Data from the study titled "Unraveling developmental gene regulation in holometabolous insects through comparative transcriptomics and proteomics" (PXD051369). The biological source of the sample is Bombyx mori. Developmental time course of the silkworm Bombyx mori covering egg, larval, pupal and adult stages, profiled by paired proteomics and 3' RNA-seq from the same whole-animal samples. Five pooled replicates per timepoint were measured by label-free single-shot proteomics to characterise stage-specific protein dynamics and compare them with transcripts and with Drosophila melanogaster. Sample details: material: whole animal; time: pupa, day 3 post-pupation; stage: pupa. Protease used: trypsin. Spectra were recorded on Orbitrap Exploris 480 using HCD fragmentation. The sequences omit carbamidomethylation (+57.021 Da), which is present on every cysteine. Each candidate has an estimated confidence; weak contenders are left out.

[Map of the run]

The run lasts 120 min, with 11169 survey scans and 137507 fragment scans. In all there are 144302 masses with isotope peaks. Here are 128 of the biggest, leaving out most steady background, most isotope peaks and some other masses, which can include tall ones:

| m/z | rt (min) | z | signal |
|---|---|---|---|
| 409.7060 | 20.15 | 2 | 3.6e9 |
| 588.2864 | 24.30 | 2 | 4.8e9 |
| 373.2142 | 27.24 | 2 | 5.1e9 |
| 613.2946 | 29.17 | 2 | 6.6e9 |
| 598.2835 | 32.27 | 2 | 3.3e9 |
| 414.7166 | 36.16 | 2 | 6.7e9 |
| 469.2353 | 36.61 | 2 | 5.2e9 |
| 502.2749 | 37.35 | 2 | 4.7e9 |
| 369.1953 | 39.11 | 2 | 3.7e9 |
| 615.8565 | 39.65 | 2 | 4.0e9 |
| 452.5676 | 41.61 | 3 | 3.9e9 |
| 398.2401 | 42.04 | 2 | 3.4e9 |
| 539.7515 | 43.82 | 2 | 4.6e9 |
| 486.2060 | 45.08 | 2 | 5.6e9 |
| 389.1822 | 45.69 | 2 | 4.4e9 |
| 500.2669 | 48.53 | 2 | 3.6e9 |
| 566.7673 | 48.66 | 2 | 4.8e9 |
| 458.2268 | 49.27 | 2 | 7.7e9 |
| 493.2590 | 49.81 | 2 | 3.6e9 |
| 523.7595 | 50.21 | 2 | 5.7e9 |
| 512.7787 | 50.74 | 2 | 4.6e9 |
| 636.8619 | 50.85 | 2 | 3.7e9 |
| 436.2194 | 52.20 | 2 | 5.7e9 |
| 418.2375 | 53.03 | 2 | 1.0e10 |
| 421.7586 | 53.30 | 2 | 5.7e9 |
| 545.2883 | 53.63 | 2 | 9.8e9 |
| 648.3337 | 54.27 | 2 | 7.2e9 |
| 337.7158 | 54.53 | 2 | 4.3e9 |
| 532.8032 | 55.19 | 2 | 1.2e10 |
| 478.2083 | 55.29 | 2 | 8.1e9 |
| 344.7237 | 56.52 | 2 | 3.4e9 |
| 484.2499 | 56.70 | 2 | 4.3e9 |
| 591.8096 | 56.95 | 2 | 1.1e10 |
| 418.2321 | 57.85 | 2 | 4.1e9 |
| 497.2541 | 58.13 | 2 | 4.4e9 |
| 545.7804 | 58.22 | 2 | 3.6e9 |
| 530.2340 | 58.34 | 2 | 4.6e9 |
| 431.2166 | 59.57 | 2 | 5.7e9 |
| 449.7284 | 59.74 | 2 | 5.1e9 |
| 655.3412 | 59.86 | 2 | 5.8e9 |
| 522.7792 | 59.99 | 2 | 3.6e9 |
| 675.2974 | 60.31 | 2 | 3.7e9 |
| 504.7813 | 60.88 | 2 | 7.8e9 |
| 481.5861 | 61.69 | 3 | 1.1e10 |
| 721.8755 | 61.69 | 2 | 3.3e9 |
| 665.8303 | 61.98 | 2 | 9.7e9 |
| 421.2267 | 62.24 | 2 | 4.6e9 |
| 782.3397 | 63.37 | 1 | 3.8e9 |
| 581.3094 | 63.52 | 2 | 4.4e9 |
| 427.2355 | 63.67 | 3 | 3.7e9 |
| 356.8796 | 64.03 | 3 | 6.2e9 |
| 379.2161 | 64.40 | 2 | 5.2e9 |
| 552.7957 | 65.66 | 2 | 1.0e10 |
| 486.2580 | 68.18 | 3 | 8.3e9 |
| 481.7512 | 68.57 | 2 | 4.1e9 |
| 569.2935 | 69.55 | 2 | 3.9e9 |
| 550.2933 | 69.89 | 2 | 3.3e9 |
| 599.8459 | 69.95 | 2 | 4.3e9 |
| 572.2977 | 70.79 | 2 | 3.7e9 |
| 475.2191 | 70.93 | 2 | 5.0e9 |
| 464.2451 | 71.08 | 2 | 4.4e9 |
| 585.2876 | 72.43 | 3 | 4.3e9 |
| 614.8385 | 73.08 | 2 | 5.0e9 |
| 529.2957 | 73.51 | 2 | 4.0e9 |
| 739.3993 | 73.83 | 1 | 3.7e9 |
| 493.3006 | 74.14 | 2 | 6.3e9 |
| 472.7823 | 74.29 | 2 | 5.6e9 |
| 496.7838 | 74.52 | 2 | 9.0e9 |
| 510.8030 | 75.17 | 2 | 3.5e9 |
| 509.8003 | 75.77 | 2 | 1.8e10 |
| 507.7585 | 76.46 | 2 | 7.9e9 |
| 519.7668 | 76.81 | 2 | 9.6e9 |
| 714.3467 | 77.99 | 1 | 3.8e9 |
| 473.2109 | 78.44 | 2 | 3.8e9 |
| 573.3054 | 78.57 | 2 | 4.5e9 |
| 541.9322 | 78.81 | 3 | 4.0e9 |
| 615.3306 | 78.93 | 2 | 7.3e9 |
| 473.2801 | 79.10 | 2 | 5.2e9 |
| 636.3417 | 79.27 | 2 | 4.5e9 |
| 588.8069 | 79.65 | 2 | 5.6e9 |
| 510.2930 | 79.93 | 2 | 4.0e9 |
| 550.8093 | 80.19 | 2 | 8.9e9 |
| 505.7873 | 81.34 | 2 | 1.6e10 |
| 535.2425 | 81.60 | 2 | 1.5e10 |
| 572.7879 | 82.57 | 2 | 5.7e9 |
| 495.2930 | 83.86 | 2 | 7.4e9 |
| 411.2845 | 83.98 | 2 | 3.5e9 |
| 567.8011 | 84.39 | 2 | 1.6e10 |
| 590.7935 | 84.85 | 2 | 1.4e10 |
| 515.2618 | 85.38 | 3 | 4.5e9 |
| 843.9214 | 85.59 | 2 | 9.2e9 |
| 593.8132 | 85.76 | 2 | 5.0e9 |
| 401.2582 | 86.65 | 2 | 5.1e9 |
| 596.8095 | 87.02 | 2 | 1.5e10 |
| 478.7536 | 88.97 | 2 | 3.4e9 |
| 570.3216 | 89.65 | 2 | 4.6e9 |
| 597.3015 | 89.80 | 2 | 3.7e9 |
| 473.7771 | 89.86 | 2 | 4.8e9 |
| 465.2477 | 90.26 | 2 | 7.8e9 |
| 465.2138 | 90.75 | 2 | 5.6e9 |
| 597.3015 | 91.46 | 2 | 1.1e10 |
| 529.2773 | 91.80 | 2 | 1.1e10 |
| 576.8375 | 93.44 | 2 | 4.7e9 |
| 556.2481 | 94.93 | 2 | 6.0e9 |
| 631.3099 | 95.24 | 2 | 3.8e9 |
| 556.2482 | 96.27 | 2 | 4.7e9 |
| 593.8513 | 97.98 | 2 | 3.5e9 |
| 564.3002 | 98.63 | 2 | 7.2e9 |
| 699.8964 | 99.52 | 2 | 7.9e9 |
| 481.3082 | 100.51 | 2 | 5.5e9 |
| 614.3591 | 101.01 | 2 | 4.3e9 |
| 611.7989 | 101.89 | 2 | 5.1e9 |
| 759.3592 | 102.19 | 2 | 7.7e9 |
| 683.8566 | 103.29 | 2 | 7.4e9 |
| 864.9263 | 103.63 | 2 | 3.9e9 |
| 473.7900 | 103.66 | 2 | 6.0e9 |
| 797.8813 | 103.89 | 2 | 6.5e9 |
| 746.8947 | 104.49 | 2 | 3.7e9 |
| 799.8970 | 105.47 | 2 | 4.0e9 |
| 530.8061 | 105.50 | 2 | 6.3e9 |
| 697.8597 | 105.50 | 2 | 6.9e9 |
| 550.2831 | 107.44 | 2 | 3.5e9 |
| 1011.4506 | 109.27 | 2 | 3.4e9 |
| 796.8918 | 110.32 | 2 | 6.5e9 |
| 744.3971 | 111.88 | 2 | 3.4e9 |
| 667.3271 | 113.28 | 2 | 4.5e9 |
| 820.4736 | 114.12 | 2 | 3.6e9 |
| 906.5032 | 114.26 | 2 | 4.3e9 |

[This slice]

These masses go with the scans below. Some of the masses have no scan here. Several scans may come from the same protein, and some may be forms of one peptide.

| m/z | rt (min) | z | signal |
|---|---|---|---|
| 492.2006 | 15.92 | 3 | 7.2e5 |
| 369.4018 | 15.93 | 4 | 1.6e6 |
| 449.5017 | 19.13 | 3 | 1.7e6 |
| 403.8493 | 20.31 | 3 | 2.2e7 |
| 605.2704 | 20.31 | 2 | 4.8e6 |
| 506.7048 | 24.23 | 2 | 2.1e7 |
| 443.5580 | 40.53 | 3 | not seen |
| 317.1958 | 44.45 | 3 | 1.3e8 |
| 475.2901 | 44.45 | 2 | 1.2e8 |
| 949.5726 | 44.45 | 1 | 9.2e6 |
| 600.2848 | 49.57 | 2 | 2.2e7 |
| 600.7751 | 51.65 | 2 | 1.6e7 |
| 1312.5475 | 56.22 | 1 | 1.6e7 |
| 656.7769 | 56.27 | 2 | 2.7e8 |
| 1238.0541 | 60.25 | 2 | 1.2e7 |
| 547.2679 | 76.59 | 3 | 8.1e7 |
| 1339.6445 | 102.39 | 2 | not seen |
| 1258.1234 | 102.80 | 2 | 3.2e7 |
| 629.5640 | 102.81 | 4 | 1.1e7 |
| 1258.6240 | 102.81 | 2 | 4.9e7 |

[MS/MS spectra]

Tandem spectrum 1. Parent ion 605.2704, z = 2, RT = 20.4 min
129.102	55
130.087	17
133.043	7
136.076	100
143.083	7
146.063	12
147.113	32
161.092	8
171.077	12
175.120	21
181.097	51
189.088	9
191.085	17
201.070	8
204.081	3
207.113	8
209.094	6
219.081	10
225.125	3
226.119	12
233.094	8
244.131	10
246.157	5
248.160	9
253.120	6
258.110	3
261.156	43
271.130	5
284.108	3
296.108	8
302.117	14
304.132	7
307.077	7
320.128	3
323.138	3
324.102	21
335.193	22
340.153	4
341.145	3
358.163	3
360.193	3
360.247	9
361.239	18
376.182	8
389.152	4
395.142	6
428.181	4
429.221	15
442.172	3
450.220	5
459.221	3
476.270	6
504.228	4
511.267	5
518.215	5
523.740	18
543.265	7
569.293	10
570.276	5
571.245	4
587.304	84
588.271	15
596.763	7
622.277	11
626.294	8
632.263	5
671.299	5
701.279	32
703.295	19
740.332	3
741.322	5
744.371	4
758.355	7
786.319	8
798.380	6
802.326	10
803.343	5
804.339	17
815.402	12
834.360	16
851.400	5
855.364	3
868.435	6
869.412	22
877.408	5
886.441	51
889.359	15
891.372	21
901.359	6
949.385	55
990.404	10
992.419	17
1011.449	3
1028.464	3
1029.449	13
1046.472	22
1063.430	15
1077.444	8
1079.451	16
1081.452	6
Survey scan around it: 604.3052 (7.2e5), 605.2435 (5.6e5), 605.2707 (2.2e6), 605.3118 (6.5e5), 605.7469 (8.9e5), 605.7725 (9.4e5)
Top candidate: YCAARPDDNK (almost certain, 99%)
Peak annotations: 129.102: y1-18, 130.087: y1-17, 133.043: imm(C(cam)), 136.076: imm(Y), 143.083: int AA, 147.113: y1, 244.131: y2-17, 261.156: y2, 296.108: a2, 324.102: b2, 376.182: y3, 395.142: b3, 523.740: y9^2, 571.245: y5-17, 588.271: y5, 596.763: precursor-17^2, 622.277: b5, 744.371: y6, 798.380: y7-17, 815.402: y7, 834.360: b7, 868.435: y8-18, 869.412: y8-17, 886.441: y8, 949.385: b8, 1028.464: y9-18, 1029.449: y9-17, 1046.472: y9, 1063.430: b9

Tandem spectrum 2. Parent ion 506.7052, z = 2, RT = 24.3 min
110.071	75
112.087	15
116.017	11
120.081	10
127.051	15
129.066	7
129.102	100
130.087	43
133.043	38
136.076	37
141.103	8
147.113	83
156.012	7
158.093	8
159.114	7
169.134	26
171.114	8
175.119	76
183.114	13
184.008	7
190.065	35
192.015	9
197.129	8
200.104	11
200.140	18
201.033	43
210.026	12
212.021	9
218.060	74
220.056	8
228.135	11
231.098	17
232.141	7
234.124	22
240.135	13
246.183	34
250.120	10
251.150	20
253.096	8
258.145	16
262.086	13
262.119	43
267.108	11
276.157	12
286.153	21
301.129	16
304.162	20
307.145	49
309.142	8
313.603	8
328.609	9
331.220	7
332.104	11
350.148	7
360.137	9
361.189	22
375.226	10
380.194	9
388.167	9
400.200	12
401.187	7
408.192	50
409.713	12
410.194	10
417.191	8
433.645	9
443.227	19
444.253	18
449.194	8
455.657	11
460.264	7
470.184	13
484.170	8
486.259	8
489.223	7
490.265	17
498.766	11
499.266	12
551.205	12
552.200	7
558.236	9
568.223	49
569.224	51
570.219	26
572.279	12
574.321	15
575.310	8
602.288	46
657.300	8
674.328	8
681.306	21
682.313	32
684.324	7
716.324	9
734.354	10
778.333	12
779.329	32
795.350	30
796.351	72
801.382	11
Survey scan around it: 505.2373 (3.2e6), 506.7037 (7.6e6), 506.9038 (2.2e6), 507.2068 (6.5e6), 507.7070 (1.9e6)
Top candidate: GCNLCTCK (almost certain, 99%)
Peak annotations: 129.102: y1-18, 130.087: y1-17, 133.043: imm(C(cam)), 147.113: y1, 190.065: a2, 218.060: b2, 307.145: y2, 332.104: b3, 388.167: int CNL, 408.192: y3, 568.223: y4, 681.306: y5, 795.350: y6

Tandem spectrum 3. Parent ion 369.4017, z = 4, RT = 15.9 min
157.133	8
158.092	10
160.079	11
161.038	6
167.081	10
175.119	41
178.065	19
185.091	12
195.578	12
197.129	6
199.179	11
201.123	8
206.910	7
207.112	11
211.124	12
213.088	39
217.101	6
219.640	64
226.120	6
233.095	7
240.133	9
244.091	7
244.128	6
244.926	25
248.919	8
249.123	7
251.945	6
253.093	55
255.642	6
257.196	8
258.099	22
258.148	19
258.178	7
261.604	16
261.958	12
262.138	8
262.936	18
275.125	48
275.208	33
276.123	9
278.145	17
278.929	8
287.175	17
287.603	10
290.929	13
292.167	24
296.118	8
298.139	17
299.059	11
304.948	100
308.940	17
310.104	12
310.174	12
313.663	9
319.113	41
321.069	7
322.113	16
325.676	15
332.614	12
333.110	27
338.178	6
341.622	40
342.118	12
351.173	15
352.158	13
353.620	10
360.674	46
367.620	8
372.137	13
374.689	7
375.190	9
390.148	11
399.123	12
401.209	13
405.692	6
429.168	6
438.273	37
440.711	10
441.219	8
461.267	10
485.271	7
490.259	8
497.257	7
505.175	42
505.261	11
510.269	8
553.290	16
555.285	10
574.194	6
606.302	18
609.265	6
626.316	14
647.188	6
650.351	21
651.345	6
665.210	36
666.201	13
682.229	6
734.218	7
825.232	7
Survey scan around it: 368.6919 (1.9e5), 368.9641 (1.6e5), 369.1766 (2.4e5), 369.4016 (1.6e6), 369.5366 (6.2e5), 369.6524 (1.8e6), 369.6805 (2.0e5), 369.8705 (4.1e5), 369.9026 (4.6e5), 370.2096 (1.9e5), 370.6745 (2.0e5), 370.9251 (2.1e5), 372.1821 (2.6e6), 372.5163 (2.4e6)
Top candidate: HHDDCCPDYKK (almost certain, 99%)
Peak annotations: 195.578: b3^2, 211.124: y3-17^2, 219.640: y3^2, 244.091: b4-18^2, 253.093: b4^2, 257.196: y2-18, 258.178: y2-17, 275.125: b2, 275.208: y2, 325.676: y5^2, 333.110: b5^2, 372.137: b3-18, 390.148: b3, 405.692: y6^2, 438.273: y3, 505.175: b4, 553.290: y4, 647.188: b5-18, 650.351: y5, 665.210: b5, 825.232: b6

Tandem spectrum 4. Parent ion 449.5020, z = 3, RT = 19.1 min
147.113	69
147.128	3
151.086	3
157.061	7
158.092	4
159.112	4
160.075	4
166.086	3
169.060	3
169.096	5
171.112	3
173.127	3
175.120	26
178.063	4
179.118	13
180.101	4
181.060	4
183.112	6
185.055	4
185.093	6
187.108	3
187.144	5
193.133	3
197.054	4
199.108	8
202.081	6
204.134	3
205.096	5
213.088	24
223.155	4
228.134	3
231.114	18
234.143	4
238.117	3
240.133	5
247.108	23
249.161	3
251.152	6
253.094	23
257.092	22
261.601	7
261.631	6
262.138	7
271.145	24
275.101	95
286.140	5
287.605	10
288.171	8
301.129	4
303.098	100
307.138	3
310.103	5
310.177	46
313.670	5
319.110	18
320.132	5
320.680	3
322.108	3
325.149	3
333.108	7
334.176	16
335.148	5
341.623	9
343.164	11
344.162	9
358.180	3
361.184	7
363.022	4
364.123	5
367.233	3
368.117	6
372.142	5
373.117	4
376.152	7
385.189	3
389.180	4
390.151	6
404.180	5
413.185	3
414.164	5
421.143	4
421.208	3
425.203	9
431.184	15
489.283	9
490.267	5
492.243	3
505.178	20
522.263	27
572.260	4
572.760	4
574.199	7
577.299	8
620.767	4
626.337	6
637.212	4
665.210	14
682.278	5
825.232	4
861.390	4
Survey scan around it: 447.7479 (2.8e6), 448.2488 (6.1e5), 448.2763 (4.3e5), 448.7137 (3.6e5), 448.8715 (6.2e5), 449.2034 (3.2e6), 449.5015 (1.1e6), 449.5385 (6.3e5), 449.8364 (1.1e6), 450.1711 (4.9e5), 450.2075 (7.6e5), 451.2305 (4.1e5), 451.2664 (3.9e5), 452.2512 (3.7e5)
Against scan 3, this peptide measures about 128.09 Da lighter. Recurring here: that scan's b3, b4, b4^2, b5, b5^2 and b6. Moved by the same mass, divided by the ion's charge: that scan's y2 to 147.113 (y1 here), y3 to 310.177 (y2 here), y4 to 425.203 (y3 here), y5 to 522.263 (y4 here), y5^2 to 261.631 (y4^2 here).
Top candidate: HHDDCCPDYK (almost certain, 98%)
Peak annotations: 147.113: y1, 253.094: b4^2, 261.631: y4^2, 310.177: y2, 333.108: b5^2, 368.117: int HDD, 372.142: b3-18, 373.117: int CPD, 376.152: int PDY, 390.151: b3, 425.203: y3, 505.178: b4, 522.263: y4, 637.212: a5, 665.210: b5, 682.278: y5, 825.232: b6

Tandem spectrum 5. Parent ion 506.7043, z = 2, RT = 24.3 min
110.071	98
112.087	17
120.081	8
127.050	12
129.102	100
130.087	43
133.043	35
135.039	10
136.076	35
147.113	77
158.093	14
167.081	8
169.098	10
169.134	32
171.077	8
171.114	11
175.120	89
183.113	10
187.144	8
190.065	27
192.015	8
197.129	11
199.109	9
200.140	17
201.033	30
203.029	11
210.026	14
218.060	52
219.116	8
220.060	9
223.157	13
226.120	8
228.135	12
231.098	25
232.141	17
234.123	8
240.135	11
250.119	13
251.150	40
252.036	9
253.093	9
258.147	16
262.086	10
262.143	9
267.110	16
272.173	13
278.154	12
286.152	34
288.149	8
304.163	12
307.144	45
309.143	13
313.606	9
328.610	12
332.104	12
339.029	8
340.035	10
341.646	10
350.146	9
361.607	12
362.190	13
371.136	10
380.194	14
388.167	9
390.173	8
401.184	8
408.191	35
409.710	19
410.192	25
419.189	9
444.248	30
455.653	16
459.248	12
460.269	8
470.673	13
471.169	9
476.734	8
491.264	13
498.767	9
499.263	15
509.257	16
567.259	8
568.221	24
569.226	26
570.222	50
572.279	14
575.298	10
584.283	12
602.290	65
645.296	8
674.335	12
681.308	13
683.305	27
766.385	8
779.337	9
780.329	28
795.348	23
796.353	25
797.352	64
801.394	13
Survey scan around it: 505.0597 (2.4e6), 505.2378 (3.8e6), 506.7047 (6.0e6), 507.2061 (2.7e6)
The same precursor as scan 2 and at about the same time. The peaks in common include scan 2's b2, b3, y1, y2, y3, y4, y5 and y6.
Top candidate: GCNLCTCK (almost certain, 99%)
Peak annotations: 129.102: y1-18, 130.087: y1-17, 133.043: imm(C(cam)), 147.113: y1, 190.065: a2, 218.060: b2, 307.144: y2, 332.104: b3, 408.191: y3, 568.221: y4, 681.308: y5, 795.348: y6

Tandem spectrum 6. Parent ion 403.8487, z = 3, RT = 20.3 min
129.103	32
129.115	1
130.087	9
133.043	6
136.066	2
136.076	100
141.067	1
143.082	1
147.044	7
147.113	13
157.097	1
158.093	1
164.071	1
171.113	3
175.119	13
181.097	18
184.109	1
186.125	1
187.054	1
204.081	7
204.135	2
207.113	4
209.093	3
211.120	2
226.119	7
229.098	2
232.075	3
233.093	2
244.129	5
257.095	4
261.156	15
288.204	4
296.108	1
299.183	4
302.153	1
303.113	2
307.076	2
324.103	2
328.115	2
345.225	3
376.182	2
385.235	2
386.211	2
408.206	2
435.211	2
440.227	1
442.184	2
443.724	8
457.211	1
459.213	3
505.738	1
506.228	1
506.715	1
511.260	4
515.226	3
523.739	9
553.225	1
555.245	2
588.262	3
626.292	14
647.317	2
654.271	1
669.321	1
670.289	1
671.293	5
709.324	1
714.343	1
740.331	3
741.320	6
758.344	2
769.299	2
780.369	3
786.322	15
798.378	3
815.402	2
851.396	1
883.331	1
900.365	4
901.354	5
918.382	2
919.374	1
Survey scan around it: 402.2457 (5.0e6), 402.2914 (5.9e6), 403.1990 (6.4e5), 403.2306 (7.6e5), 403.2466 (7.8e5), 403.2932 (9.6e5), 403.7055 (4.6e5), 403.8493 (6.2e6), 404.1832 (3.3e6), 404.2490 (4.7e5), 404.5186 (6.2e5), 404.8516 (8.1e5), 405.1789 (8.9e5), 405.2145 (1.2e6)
The same neutral mass as scan 1, in a different charge state and at about the same time. Shared peaks include that scan's b2, y1, y2, y3, y5, y7 and y9^2.
Top candidate: YCAARPDDNK (almost certain, 99%)
Peak annotations: 129.103: y1-18, 129.115: imm(R), 130.087: y1-17, 133.043: imm(C(cam)), 136.076: imm(Y), 143.082: int AA, 147.113: y1, 204.081: int CA-28, 232.075: int CA, 244.129: y2-17, 261.156: y2, 296.108: a2, 299.183: int AAR, 303.113: int CAA, 324.103: b2, 328.115: int PDD, 376.182: y3, 408.206: y7^2, 435.211: y8-17^2, 440.227: int ARPD, 443.724: y8^2, 459.213: int CAAR, 515.226: y9-17^2, 523.739: y9^2, 588.262: y5, 798.378: y7-17, 815.402: y7

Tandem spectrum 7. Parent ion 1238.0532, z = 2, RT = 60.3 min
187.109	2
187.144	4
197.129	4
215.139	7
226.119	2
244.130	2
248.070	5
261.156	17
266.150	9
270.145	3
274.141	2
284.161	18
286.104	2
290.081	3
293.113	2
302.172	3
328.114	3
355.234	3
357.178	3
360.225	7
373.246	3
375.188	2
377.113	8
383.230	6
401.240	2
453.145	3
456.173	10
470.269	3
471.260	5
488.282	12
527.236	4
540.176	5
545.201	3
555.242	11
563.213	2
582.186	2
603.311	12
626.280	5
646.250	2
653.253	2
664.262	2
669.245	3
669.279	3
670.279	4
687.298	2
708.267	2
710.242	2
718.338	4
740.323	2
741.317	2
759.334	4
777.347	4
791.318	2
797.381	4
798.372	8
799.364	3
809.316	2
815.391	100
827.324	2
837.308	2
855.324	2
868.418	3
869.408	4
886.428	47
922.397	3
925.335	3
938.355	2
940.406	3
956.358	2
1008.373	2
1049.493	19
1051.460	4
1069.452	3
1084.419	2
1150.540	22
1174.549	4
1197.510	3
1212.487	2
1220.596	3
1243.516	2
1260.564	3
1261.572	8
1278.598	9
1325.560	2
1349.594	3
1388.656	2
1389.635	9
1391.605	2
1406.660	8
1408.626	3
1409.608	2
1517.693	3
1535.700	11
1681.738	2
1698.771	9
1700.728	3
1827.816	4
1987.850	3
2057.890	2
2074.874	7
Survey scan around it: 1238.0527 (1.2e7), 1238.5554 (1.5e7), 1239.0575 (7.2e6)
Top candidate: ITSVSCEYEQQTYAPDDQVNK (almost certain, 99%)
Peak annotations: 187.109: int SV, 187.144: a2, 197.129: b2-18, 215.139: b2, 244.130: y2-17, 248.070: int SC, 261.156: y2, 274.141: int SVS, 284.161: b3-18, 290.081: int CE, 293.113: int EY, 302.172: b3, 328.114: int PDD, 360.225: y3, 373.246: a4, 375.188: int TSVS, 377.113: int SCE, 383.230: b4-18, 401.240: b4, 453.145: int CEY, 456.173: int PDDQ, 471.260: y4-17, 488.282: y4, 540.176: int SCEY, 555.242: int PDDQV, 582.186: int CEYE, 603.311: y5, 718.338: y6, 759.334: b7-18, 777.347: b7, 797.381: y7-18, 815.391: y7, 868.418: y8-18, 869.408: y8-17, 886.428: y8, 922.397: b8-18, 940.406: b8, 1049.493: y9, 1069.452: b9, 1150.540: y10, 1197.510: b10, 1261.572: y11-17, 1278.598: y11, 1325.560: b11, 1388.656: y12-18, 1389.635: y12-17, 1406.660: y12, 1517.693: y13-18, 1535.700: y13, 1681.738: y14-17, 1698.771: y14, 1827.816: y15, 2074.874: y17

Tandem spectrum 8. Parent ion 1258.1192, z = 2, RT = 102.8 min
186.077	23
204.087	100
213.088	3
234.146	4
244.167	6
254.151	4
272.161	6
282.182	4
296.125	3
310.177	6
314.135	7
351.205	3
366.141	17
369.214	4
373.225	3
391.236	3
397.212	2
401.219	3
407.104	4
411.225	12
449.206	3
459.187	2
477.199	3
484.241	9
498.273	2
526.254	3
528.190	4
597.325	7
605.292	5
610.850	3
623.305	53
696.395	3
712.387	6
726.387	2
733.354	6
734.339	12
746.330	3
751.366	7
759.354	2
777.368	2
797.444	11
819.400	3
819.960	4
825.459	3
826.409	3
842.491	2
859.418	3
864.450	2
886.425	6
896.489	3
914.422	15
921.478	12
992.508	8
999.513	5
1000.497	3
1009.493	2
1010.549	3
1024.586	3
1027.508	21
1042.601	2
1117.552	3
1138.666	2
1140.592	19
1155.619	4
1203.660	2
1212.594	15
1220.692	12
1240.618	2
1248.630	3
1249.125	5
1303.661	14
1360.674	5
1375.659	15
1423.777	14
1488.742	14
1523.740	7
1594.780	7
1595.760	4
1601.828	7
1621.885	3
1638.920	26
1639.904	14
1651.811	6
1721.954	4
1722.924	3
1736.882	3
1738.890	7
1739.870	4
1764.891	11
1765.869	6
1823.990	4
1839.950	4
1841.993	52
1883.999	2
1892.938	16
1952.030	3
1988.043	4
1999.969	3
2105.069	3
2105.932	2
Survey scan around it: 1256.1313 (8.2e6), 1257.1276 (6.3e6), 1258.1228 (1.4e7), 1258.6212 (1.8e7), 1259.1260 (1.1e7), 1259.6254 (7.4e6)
Top candidate: LGTFPLN[+876.3223]VTVISYSK (highly likely, 90%)
Peak annotations: 186.077: oxonium HexNAc-H2O, 204.087: oxonium HexNAc, 234.146: y2, 244.167: a3, 254.151: b3-18, 272.161: b3, 366.141: oxonium HexHexNAc, 397.212: y3, 401.219: b4-18, 484.241: y4, 498.273: b5-18, 528.190: oxonium Hex2HexNAc, 597.325: y5, 610.850: y11^2, 696.395: y6, 726.387: b7-17, 797.444: y7, 819.960: Y0^2, 825.459: b8-17, 1010.549: y9, 1024.586: b10-18, 1042.601: b10, 1138.666: b11-17, 1203.660: y11-17, 1220.692: y11, 1638.920: Y0, 1841.993: Y1, 1988.043: Y1+Fuc

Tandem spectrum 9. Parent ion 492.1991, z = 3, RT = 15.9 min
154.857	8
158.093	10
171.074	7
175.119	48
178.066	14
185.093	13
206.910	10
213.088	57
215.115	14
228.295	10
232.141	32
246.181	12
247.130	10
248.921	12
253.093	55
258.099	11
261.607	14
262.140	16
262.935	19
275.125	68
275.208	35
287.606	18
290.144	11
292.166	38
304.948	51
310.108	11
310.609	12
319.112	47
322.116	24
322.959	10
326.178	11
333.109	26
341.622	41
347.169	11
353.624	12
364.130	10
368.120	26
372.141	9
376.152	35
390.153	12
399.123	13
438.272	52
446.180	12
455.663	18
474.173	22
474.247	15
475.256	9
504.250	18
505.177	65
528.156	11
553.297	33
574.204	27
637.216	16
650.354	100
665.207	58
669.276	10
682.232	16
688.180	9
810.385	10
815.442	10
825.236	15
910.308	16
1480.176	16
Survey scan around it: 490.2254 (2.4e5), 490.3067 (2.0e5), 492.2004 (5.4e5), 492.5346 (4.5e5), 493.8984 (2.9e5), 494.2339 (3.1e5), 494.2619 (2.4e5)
The same neutral mass as scan 3, at another charge and at about the same time. The peaks in common include that scan's b4^2, b5, b5^2, b6, y2, y3, y4 and y5.
Top candidate: HHDDCCPDYKK (almost certain, 99%)
Peak annotations: 247.130: a2, 253.093: b4^2, 275.125: b2, 275.208: y2, 333.109: b5^2, 368.120: int HDD, 372.141: b3-18, 376.152: int PDY, 390.153: b3, 438.272: y3, 505.177: b4, 553.297: y4, 637.216: a5, 650.354: y5, 665.207: b5, 669.276: y10^2, 810.385: y6, 825.236: b6

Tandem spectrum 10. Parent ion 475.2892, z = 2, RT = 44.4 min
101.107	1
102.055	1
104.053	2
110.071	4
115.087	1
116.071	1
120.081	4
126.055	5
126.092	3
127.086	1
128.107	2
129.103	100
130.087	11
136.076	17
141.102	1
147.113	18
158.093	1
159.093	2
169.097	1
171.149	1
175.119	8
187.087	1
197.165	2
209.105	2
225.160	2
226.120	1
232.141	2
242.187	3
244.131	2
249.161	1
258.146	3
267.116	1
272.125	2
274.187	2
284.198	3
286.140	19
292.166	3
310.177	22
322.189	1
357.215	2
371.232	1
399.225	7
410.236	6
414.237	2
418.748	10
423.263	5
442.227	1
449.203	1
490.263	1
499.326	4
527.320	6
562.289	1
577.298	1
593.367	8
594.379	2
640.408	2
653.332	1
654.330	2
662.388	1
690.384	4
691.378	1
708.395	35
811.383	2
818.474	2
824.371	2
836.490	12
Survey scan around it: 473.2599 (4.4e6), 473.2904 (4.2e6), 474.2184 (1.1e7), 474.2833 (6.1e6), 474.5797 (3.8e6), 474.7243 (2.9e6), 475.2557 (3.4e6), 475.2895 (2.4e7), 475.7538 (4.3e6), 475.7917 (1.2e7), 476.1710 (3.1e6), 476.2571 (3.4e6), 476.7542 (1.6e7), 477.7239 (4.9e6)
Top candidate: LKDGLIYK (almost certain, 99%)
Peak annotations: 101.107: imm(K), 129.103: y1-18, 130.087: y1-17, 136.076: imm(Y), 147.113: y1, 225.160: b2-17, 242.187: b2, 244.131: int KD, 284.198: int GLI, 286.140: int DGL, 292.166: y2-18, 310.177: y2, 357.215: b3, 399.225: int DGLI, 410.236: y7-17^2, 414.237: b4, 418.748: y7^2, 423.263: y3, 499.326: a5, 527.320: b5, 593.367: y5, 640.408: b6, 690.384: y6-18, 708.395: y6, 818.474: y7-18, 836.490: y7

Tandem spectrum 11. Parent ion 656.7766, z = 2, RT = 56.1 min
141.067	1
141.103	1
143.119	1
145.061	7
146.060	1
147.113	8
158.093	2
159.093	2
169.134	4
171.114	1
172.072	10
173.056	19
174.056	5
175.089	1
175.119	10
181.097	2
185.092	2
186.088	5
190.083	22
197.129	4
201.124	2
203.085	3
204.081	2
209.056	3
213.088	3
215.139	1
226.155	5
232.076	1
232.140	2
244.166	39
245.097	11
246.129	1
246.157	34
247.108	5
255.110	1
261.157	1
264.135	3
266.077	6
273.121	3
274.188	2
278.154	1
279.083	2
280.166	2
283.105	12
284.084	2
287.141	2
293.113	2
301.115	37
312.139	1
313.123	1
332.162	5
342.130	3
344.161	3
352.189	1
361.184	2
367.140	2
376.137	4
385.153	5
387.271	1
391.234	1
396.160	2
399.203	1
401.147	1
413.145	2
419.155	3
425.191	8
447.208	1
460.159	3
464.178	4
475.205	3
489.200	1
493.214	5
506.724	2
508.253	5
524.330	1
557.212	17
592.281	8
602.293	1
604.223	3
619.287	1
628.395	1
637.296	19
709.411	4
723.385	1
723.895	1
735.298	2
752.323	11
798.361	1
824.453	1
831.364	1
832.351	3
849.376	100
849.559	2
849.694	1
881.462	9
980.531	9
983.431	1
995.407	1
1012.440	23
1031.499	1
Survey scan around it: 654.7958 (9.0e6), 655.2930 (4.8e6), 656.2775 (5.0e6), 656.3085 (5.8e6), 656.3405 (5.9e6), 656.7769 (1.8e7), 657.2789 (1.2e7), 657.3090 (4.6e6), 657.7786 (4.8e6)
Top candidate: DGQYPDEFDAR (almost certain, 99%)
Peak annotations: 145.061: a2, 158.093: y1-17, 173.056: b2, 175.119: y1, 185.092: int PD-28, 186.088: int GQ, 213.088: int PD, 246.157: y2, 273.121: a3, 283.105: b3-18, 301.115: b3, 342.130: int PDE, 344.161: y3-17, 361.184: y3, 425.191: y7^2, 464.178: b4, 489.200: int PDEF, 506.724: y8^2, 508.253: y4, 604.223: int PDEFD, 619.287: y5-18, 637.296: y5, 735.298: y6-17, 752.323: y6, 831.364: y7-18, 832.351: y7-17, 849.376: y7, 995.407: y8-17, 1012.440: y8

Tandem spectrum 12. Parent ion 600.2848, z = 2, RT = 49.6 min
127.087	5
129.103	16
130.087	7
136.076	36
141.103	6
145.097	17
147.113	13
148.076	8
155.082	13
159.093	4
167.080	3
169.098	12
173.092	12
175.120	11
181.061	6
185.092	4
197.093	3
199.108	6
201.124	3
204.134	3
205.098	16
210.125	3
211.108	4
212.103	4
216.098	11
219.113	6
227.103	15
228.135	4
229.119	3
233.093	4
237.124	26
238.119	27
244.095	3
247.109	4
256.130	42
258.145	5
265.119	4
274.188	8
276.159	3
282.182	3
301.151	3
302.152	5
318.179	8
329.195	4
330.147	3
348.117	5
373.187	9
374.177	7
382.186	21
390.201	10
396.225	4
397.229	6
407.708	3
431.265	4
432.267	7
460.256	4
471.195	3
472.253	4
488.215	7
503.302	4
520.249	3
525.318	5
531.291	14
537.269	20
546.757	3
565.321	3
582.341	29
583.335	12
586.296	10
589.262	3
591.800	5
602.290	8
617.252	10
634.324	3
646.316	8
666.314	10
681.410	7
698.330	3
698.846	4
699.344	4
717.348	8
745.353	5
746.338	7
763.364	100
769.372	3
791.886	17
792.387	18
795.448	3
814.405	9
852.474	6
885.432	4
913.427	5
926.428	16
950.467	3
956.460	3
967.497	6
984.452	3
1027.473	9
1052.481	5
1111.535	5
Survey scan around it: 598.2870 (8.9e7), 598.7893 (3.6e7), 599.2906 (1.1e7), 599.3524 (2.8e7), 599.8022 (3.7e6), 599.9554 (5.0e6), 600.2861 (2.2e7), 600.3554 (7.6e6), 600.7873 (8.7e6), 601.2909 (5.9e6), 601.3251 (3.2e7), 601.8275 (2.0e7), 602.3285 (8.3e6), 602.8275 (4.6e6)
Top candidate: ATTYPEFNEK (almost certain, 99%)
Peak annotations: 129.103: y1-18, 130.087: y1-17, 136.076: imm(Y), 145.097: a2, 147.113: y1, 155.082: b2-18, 173.092: b2, 256.130: b3-18, 258.145: y2-18, 276.159: y2, 382.186: y6^2, 390.201: y3, 488.215: int PEFN, 537.269: y4, 666.314: y5, 745.353: y6-18, 746.338: y6-17, 763.364: y6, 926.428: y7, 1027.473: y8

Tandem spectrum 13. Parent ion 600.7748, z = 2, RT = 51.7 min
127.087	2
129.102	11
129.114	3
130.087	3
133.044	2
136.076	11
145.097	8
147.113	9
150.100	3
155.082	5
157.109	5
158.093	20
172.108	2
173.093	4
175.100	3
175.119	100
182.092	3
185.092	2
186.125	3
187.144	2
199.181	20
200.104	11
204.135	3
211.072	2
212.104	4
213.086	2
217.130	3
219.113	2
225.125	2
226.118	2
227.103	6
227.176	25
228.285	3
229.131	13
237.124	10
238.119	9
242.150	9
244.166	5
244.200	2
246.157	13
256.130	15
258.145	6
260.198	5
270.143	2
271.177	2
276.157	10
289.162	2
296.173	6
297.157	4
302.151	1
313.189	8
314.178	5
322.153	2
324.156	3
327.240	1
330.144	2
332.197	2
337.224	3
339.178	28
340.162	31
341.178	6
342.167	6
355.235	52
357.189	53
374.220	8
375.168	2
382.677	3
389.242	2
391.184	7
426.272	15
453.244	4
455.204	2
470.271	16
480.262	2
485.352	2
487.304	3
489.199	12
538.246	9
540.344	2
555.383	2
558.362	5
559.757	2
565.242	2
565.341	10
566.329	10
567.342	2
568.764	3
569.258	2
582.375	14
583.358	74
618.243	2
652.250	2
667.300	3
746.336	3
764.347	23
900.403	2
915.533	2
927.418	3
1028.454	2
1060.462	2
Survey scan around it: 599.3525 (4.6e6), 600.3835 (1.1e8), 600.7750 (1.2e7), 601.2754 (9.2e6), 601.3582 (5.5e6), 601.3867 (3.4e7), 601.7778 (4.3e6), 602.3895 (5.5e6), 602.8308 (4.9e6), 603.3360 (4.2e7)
Compared with scan 12, the neutral mass is about 0.98 Da heavier. The peaks in common include that scan's b2, y1 and y2. Shifted by that mass, divided by the ion's charge: that scan's y3 to 391.184, y4 to 538.246, y5 to 667.300, y6 to 764.347, y6^2 to 382.677.
Top candidate: ATTYPEFN[+0.9840]EK (highly likely, 90%)
Peak annotations: 129.102: y1-18, 130.087: y1-17, 136.076: imm(Y), 145.097: a2, 147.113: y1, 155.082: b2-18, 173.093: b2, 256.130: b3-18, 258.145: y2-18, 276.157: y2, 382.677: y6^2, 391.184: y3, 455.204: y7-18^2, 538.246: y4, 667.300: y5, 746.336: y6-18, 764.347: y6, 927.418: y7, 1028.454: y8

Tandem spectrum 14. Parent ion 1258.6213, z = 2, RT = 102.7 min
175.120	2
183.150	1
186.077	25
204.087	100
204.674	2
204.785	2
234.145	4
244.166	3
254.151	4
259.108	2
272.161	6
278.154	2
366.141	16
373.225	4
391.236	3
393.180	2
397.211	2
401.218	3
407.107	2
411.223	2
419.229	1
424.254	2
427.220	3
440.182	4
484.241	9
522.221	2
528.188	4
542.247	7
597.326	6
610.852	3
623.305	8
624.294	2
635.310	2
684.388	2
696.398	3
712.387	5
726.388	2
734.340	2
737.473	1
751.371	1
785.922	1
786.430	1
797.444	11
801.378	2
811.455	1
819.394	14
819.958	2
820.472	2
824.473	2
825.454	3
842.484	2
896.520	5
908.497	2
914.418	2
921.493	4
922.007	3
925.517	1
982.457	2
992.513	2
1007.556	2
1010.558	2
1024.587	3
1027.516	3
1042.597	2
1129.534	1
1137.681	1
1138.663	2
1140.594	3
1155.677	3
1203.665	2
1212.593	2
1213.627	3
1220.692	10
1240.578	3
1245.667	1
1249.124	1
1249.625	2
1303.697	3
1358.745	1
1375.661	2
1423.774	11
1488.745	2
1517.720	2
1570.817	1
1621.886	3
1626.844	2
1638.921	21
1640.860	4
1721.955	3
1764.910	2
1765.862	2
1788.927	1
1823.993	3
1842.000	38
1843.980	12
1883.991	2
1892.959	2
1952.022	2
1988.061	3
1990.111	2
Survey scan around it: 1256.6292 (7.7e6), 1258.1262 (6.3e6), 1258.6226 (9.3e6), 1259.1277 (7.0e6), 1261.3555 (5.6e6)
Top candidate: LGTFPLN[+876.3223]VTVISYSK picked at isotope +1 (highly likely, 90%)
Peak annotations: 186.077: oxonium HexNAc-H2O, 204.087: oxonium HexNAc, 234.145: y2, 244.166: a3, 254.151: b3-18, 272.161: b3, 366.141: oxonium HexHexNAc, 391.236: a4, 397.211: y3, 401.218: b4-18, 419.229: b4, 424.254: int PLNV, 484.241: y4, 528.188: oxonium Hex2HexNAc, 597.326: y5, 610.852: y11^2, 684.388: y12^2, 696.398: y6, 726.388: b7-17, 797.444: y7, 819.958: Y0^2, 824.473: b8-18, 825.454: b8-17, 842.484: b8, 896.520: y8, 921.493: Y1^2, 925.517: b9-18, 1010.558: y9, 1024.587: b10-18, 1042.597: b10, 1137.681: b11-18, 1138.663: b11-17, 1155.677: b11, 1203.665: y11-17, 1220.692: y11, 1638.921: Y0, 1842.000: Y1, 1988.061: Y1+Fuc

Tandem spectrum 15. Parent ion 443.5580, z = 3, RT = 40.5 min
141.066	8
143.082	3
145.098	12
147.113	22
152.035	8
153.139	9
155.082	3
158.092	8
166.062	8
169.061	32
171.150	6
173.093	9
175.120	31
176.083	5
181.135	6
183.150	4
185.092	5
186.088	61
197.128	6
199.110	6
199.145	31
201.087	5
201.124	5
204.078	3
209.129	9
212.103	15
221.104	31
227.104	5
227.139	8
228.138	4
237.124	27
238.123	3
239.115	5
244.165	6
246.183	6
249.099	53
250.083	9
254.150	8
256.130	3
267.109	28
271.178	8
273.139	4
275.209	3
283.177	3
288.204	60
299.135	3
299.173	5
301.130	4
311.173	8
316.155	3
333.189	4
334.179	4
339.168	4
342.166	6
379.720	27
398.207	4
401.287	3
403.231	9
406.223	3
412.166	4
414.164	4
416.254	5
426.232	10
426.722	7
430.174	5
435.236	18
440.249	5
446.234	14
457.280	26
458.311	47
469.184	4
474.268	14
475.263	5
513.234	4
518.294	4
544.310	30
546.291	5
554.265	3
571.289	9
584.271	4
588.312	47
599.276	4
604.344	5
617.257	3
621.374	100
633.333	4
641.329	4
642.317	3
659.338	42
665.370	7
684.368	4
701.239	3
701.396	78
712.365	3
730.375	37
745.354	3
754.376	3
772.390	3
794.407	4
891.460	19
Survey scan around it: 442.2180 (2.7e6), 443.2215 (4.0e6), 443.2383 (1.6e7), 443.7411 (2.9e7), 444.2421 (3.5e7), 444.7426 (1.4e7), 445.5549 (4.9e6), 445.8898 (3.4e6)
Top candidate: ATTYPEFNEKK picked at isotope +1 (highly likely, 90%)
Peak annotations: 145.098: a2, 147.113: y1, 155.082: b2-18, 173.093: b2, 256.130: b3-18, 275.209: y2, 333.189: y5^2, 446.234: y7^2, 518.294: y4, 665.370: y5, 794.407: y6, 891.460: y7

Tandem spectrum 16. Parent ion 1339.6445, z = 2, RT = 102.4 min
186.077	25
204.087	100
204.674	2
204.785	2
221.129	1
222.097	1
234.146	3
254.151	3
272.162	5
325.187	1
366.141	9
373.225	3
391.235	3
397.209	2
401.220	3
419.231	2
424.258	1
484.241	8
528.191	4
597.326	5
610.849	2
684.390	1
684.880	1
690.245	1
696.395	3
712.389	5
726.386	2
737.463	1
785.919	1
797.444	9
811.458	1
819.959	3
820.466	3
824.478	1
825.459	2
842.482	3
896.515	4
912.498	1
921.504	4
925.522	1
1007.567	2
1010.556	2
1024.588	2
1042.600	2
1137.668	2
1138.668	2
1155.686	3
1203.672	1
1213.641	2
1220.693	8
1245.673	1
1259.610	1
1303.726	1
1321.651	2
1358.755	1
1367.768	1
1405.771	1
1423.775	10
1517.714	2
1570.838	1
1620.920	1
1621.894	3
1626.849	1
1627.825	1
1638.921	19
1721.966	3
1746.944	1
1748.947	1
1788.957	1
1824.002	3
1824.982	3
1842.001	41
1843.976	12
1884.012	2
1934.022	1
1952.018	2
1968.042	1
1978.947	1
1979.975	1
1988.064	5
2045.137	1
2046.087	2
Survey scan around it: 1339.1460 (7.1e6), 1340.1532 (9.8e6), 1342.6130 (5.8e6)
Top candidate: LGTFPLN[+1038.3751]VTVISYSK picked at isotope +1 (highly likely, 90%)
Peak annotations: 186.077: oxonium HexNAc-H2O, 204.087: oxonium HexNAc, 234.146: y2, 254.151: b3-18, 272.162: b3, 325.187: int PLN, 366.141: oxonium HexHexNAc, 391.235: a4, 397.209: y3, 401.220: b4-18, 419.231: b4, 424.258: int PLNV, 484.241: y4, 528.191: oxonium Hex2HexNAc, 597.326: y5, 610.849: y11^2, 684.390: y12^2, 696.395: y6, 726.386: b7-17, 797.444: y7, 819.959: Y0^2, 820.466: Y0^2 isotope, 824.478: b8-18, 825.459: b8-17, 842.482: b8, 896.515: y8, 921.504: Y1^2, 925.522: b9-18, 1010.556: y9, 1024.588: b10-18, 1042.600: b10, 1137.668: b11-18, 1138.668: b11-17, 1155.686: b11, 1203.672: y11-17, 1220.693: y11, 1367.768: y12, 1405.771: b13, 1638.921: Y0, 1842.001: Y1, 1988.064: Y1+Fuc

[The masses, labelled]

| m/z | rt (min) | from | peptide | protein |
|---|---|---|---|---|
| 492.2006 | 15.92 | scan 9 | HHDDCCPDYKK | TIN-ag-RP (A0MA79) |
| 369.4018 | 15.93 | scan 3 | HHDDCCPDYKK | TIN-ag-RP (A0MA79) |
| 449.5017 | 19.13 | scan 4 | HHDDCCPDYK | TIN-ag-RP (A0MA79) |
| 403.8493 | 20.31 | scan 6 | YCAARPDDNK | TIN-ag-RP (A0MA79) |
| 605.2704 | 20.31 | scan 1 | YCAARPDDNK | TIN-ag-RP (A0MA79) |
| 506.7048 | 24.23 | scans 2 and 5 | GCNLCTCK | TIN-ag-RP (A0MA79) |
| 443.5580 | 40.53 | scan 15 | ATTYPEFNEKK picked at isotope +1 | TIN-ag-RP (A0MA79) |
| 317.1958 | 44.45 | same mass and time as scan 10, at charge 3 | LKDGLIYK | TIN-ag-RP (A0MA79) |
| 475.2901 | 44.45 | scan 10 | LKDGLIYK | TIN-ag-RP (A0MA79) |
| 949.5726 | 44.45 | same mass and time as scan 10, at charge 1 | LKDGLIYK | TIN-ag-RP (A0MA79) |
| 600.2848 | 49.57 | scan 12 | ATTYPEFNEK | TIN-ag-RP (A0MA79) |
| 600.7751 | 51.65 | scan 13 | ATTYPEFN[+0.9840]EK | TIN-ag-RP (A0MA79) |
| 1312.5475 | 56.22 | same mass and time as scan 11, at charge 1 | DGQYPDEFDAR | TIN-ag-RP (A0MA79) |
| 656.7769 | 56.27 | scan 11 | DGQYPDEFDAR | TIN-ag-RP (A0MA79) |
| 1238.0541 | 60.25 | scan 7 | ITSVSCEYEQQTYAPDDQVNK | TIN-ag-RP (A0MA79) |
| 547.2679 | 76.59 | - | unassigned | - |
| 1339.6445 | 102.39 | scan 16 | LGTFPLN[+1038.3751]VTVISYSK picked at isotope +1 | TIN-ag-RP (A0MA79) |
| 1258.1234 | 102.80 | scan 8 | LGTFPLN[+876.3223]VTVISYSK | TIN-ag-RP (A0MA79) |
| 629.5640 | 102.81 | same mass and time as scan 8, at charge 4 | LGTFPLN[+876.3223]VTVISYSK | TIN-ag-RP (A0MA79) |
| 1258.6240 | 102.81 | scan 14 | LGTFPLN[+876.3223]VTVISYSK picked at isotope +1 | TIN-ag-RP (A0MA79) |

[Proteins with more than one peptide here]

- Scans 1, 2, 3, 4, 5, 6, 7, 8, 9, 10, 11, 12, 13, 14, 15 and 16: 10 peptides of TIN-ag-RP (100144548, A0MA79). These scans cover residues 30-39, 68-78, 85-113 and 148-192 of its 404 residues.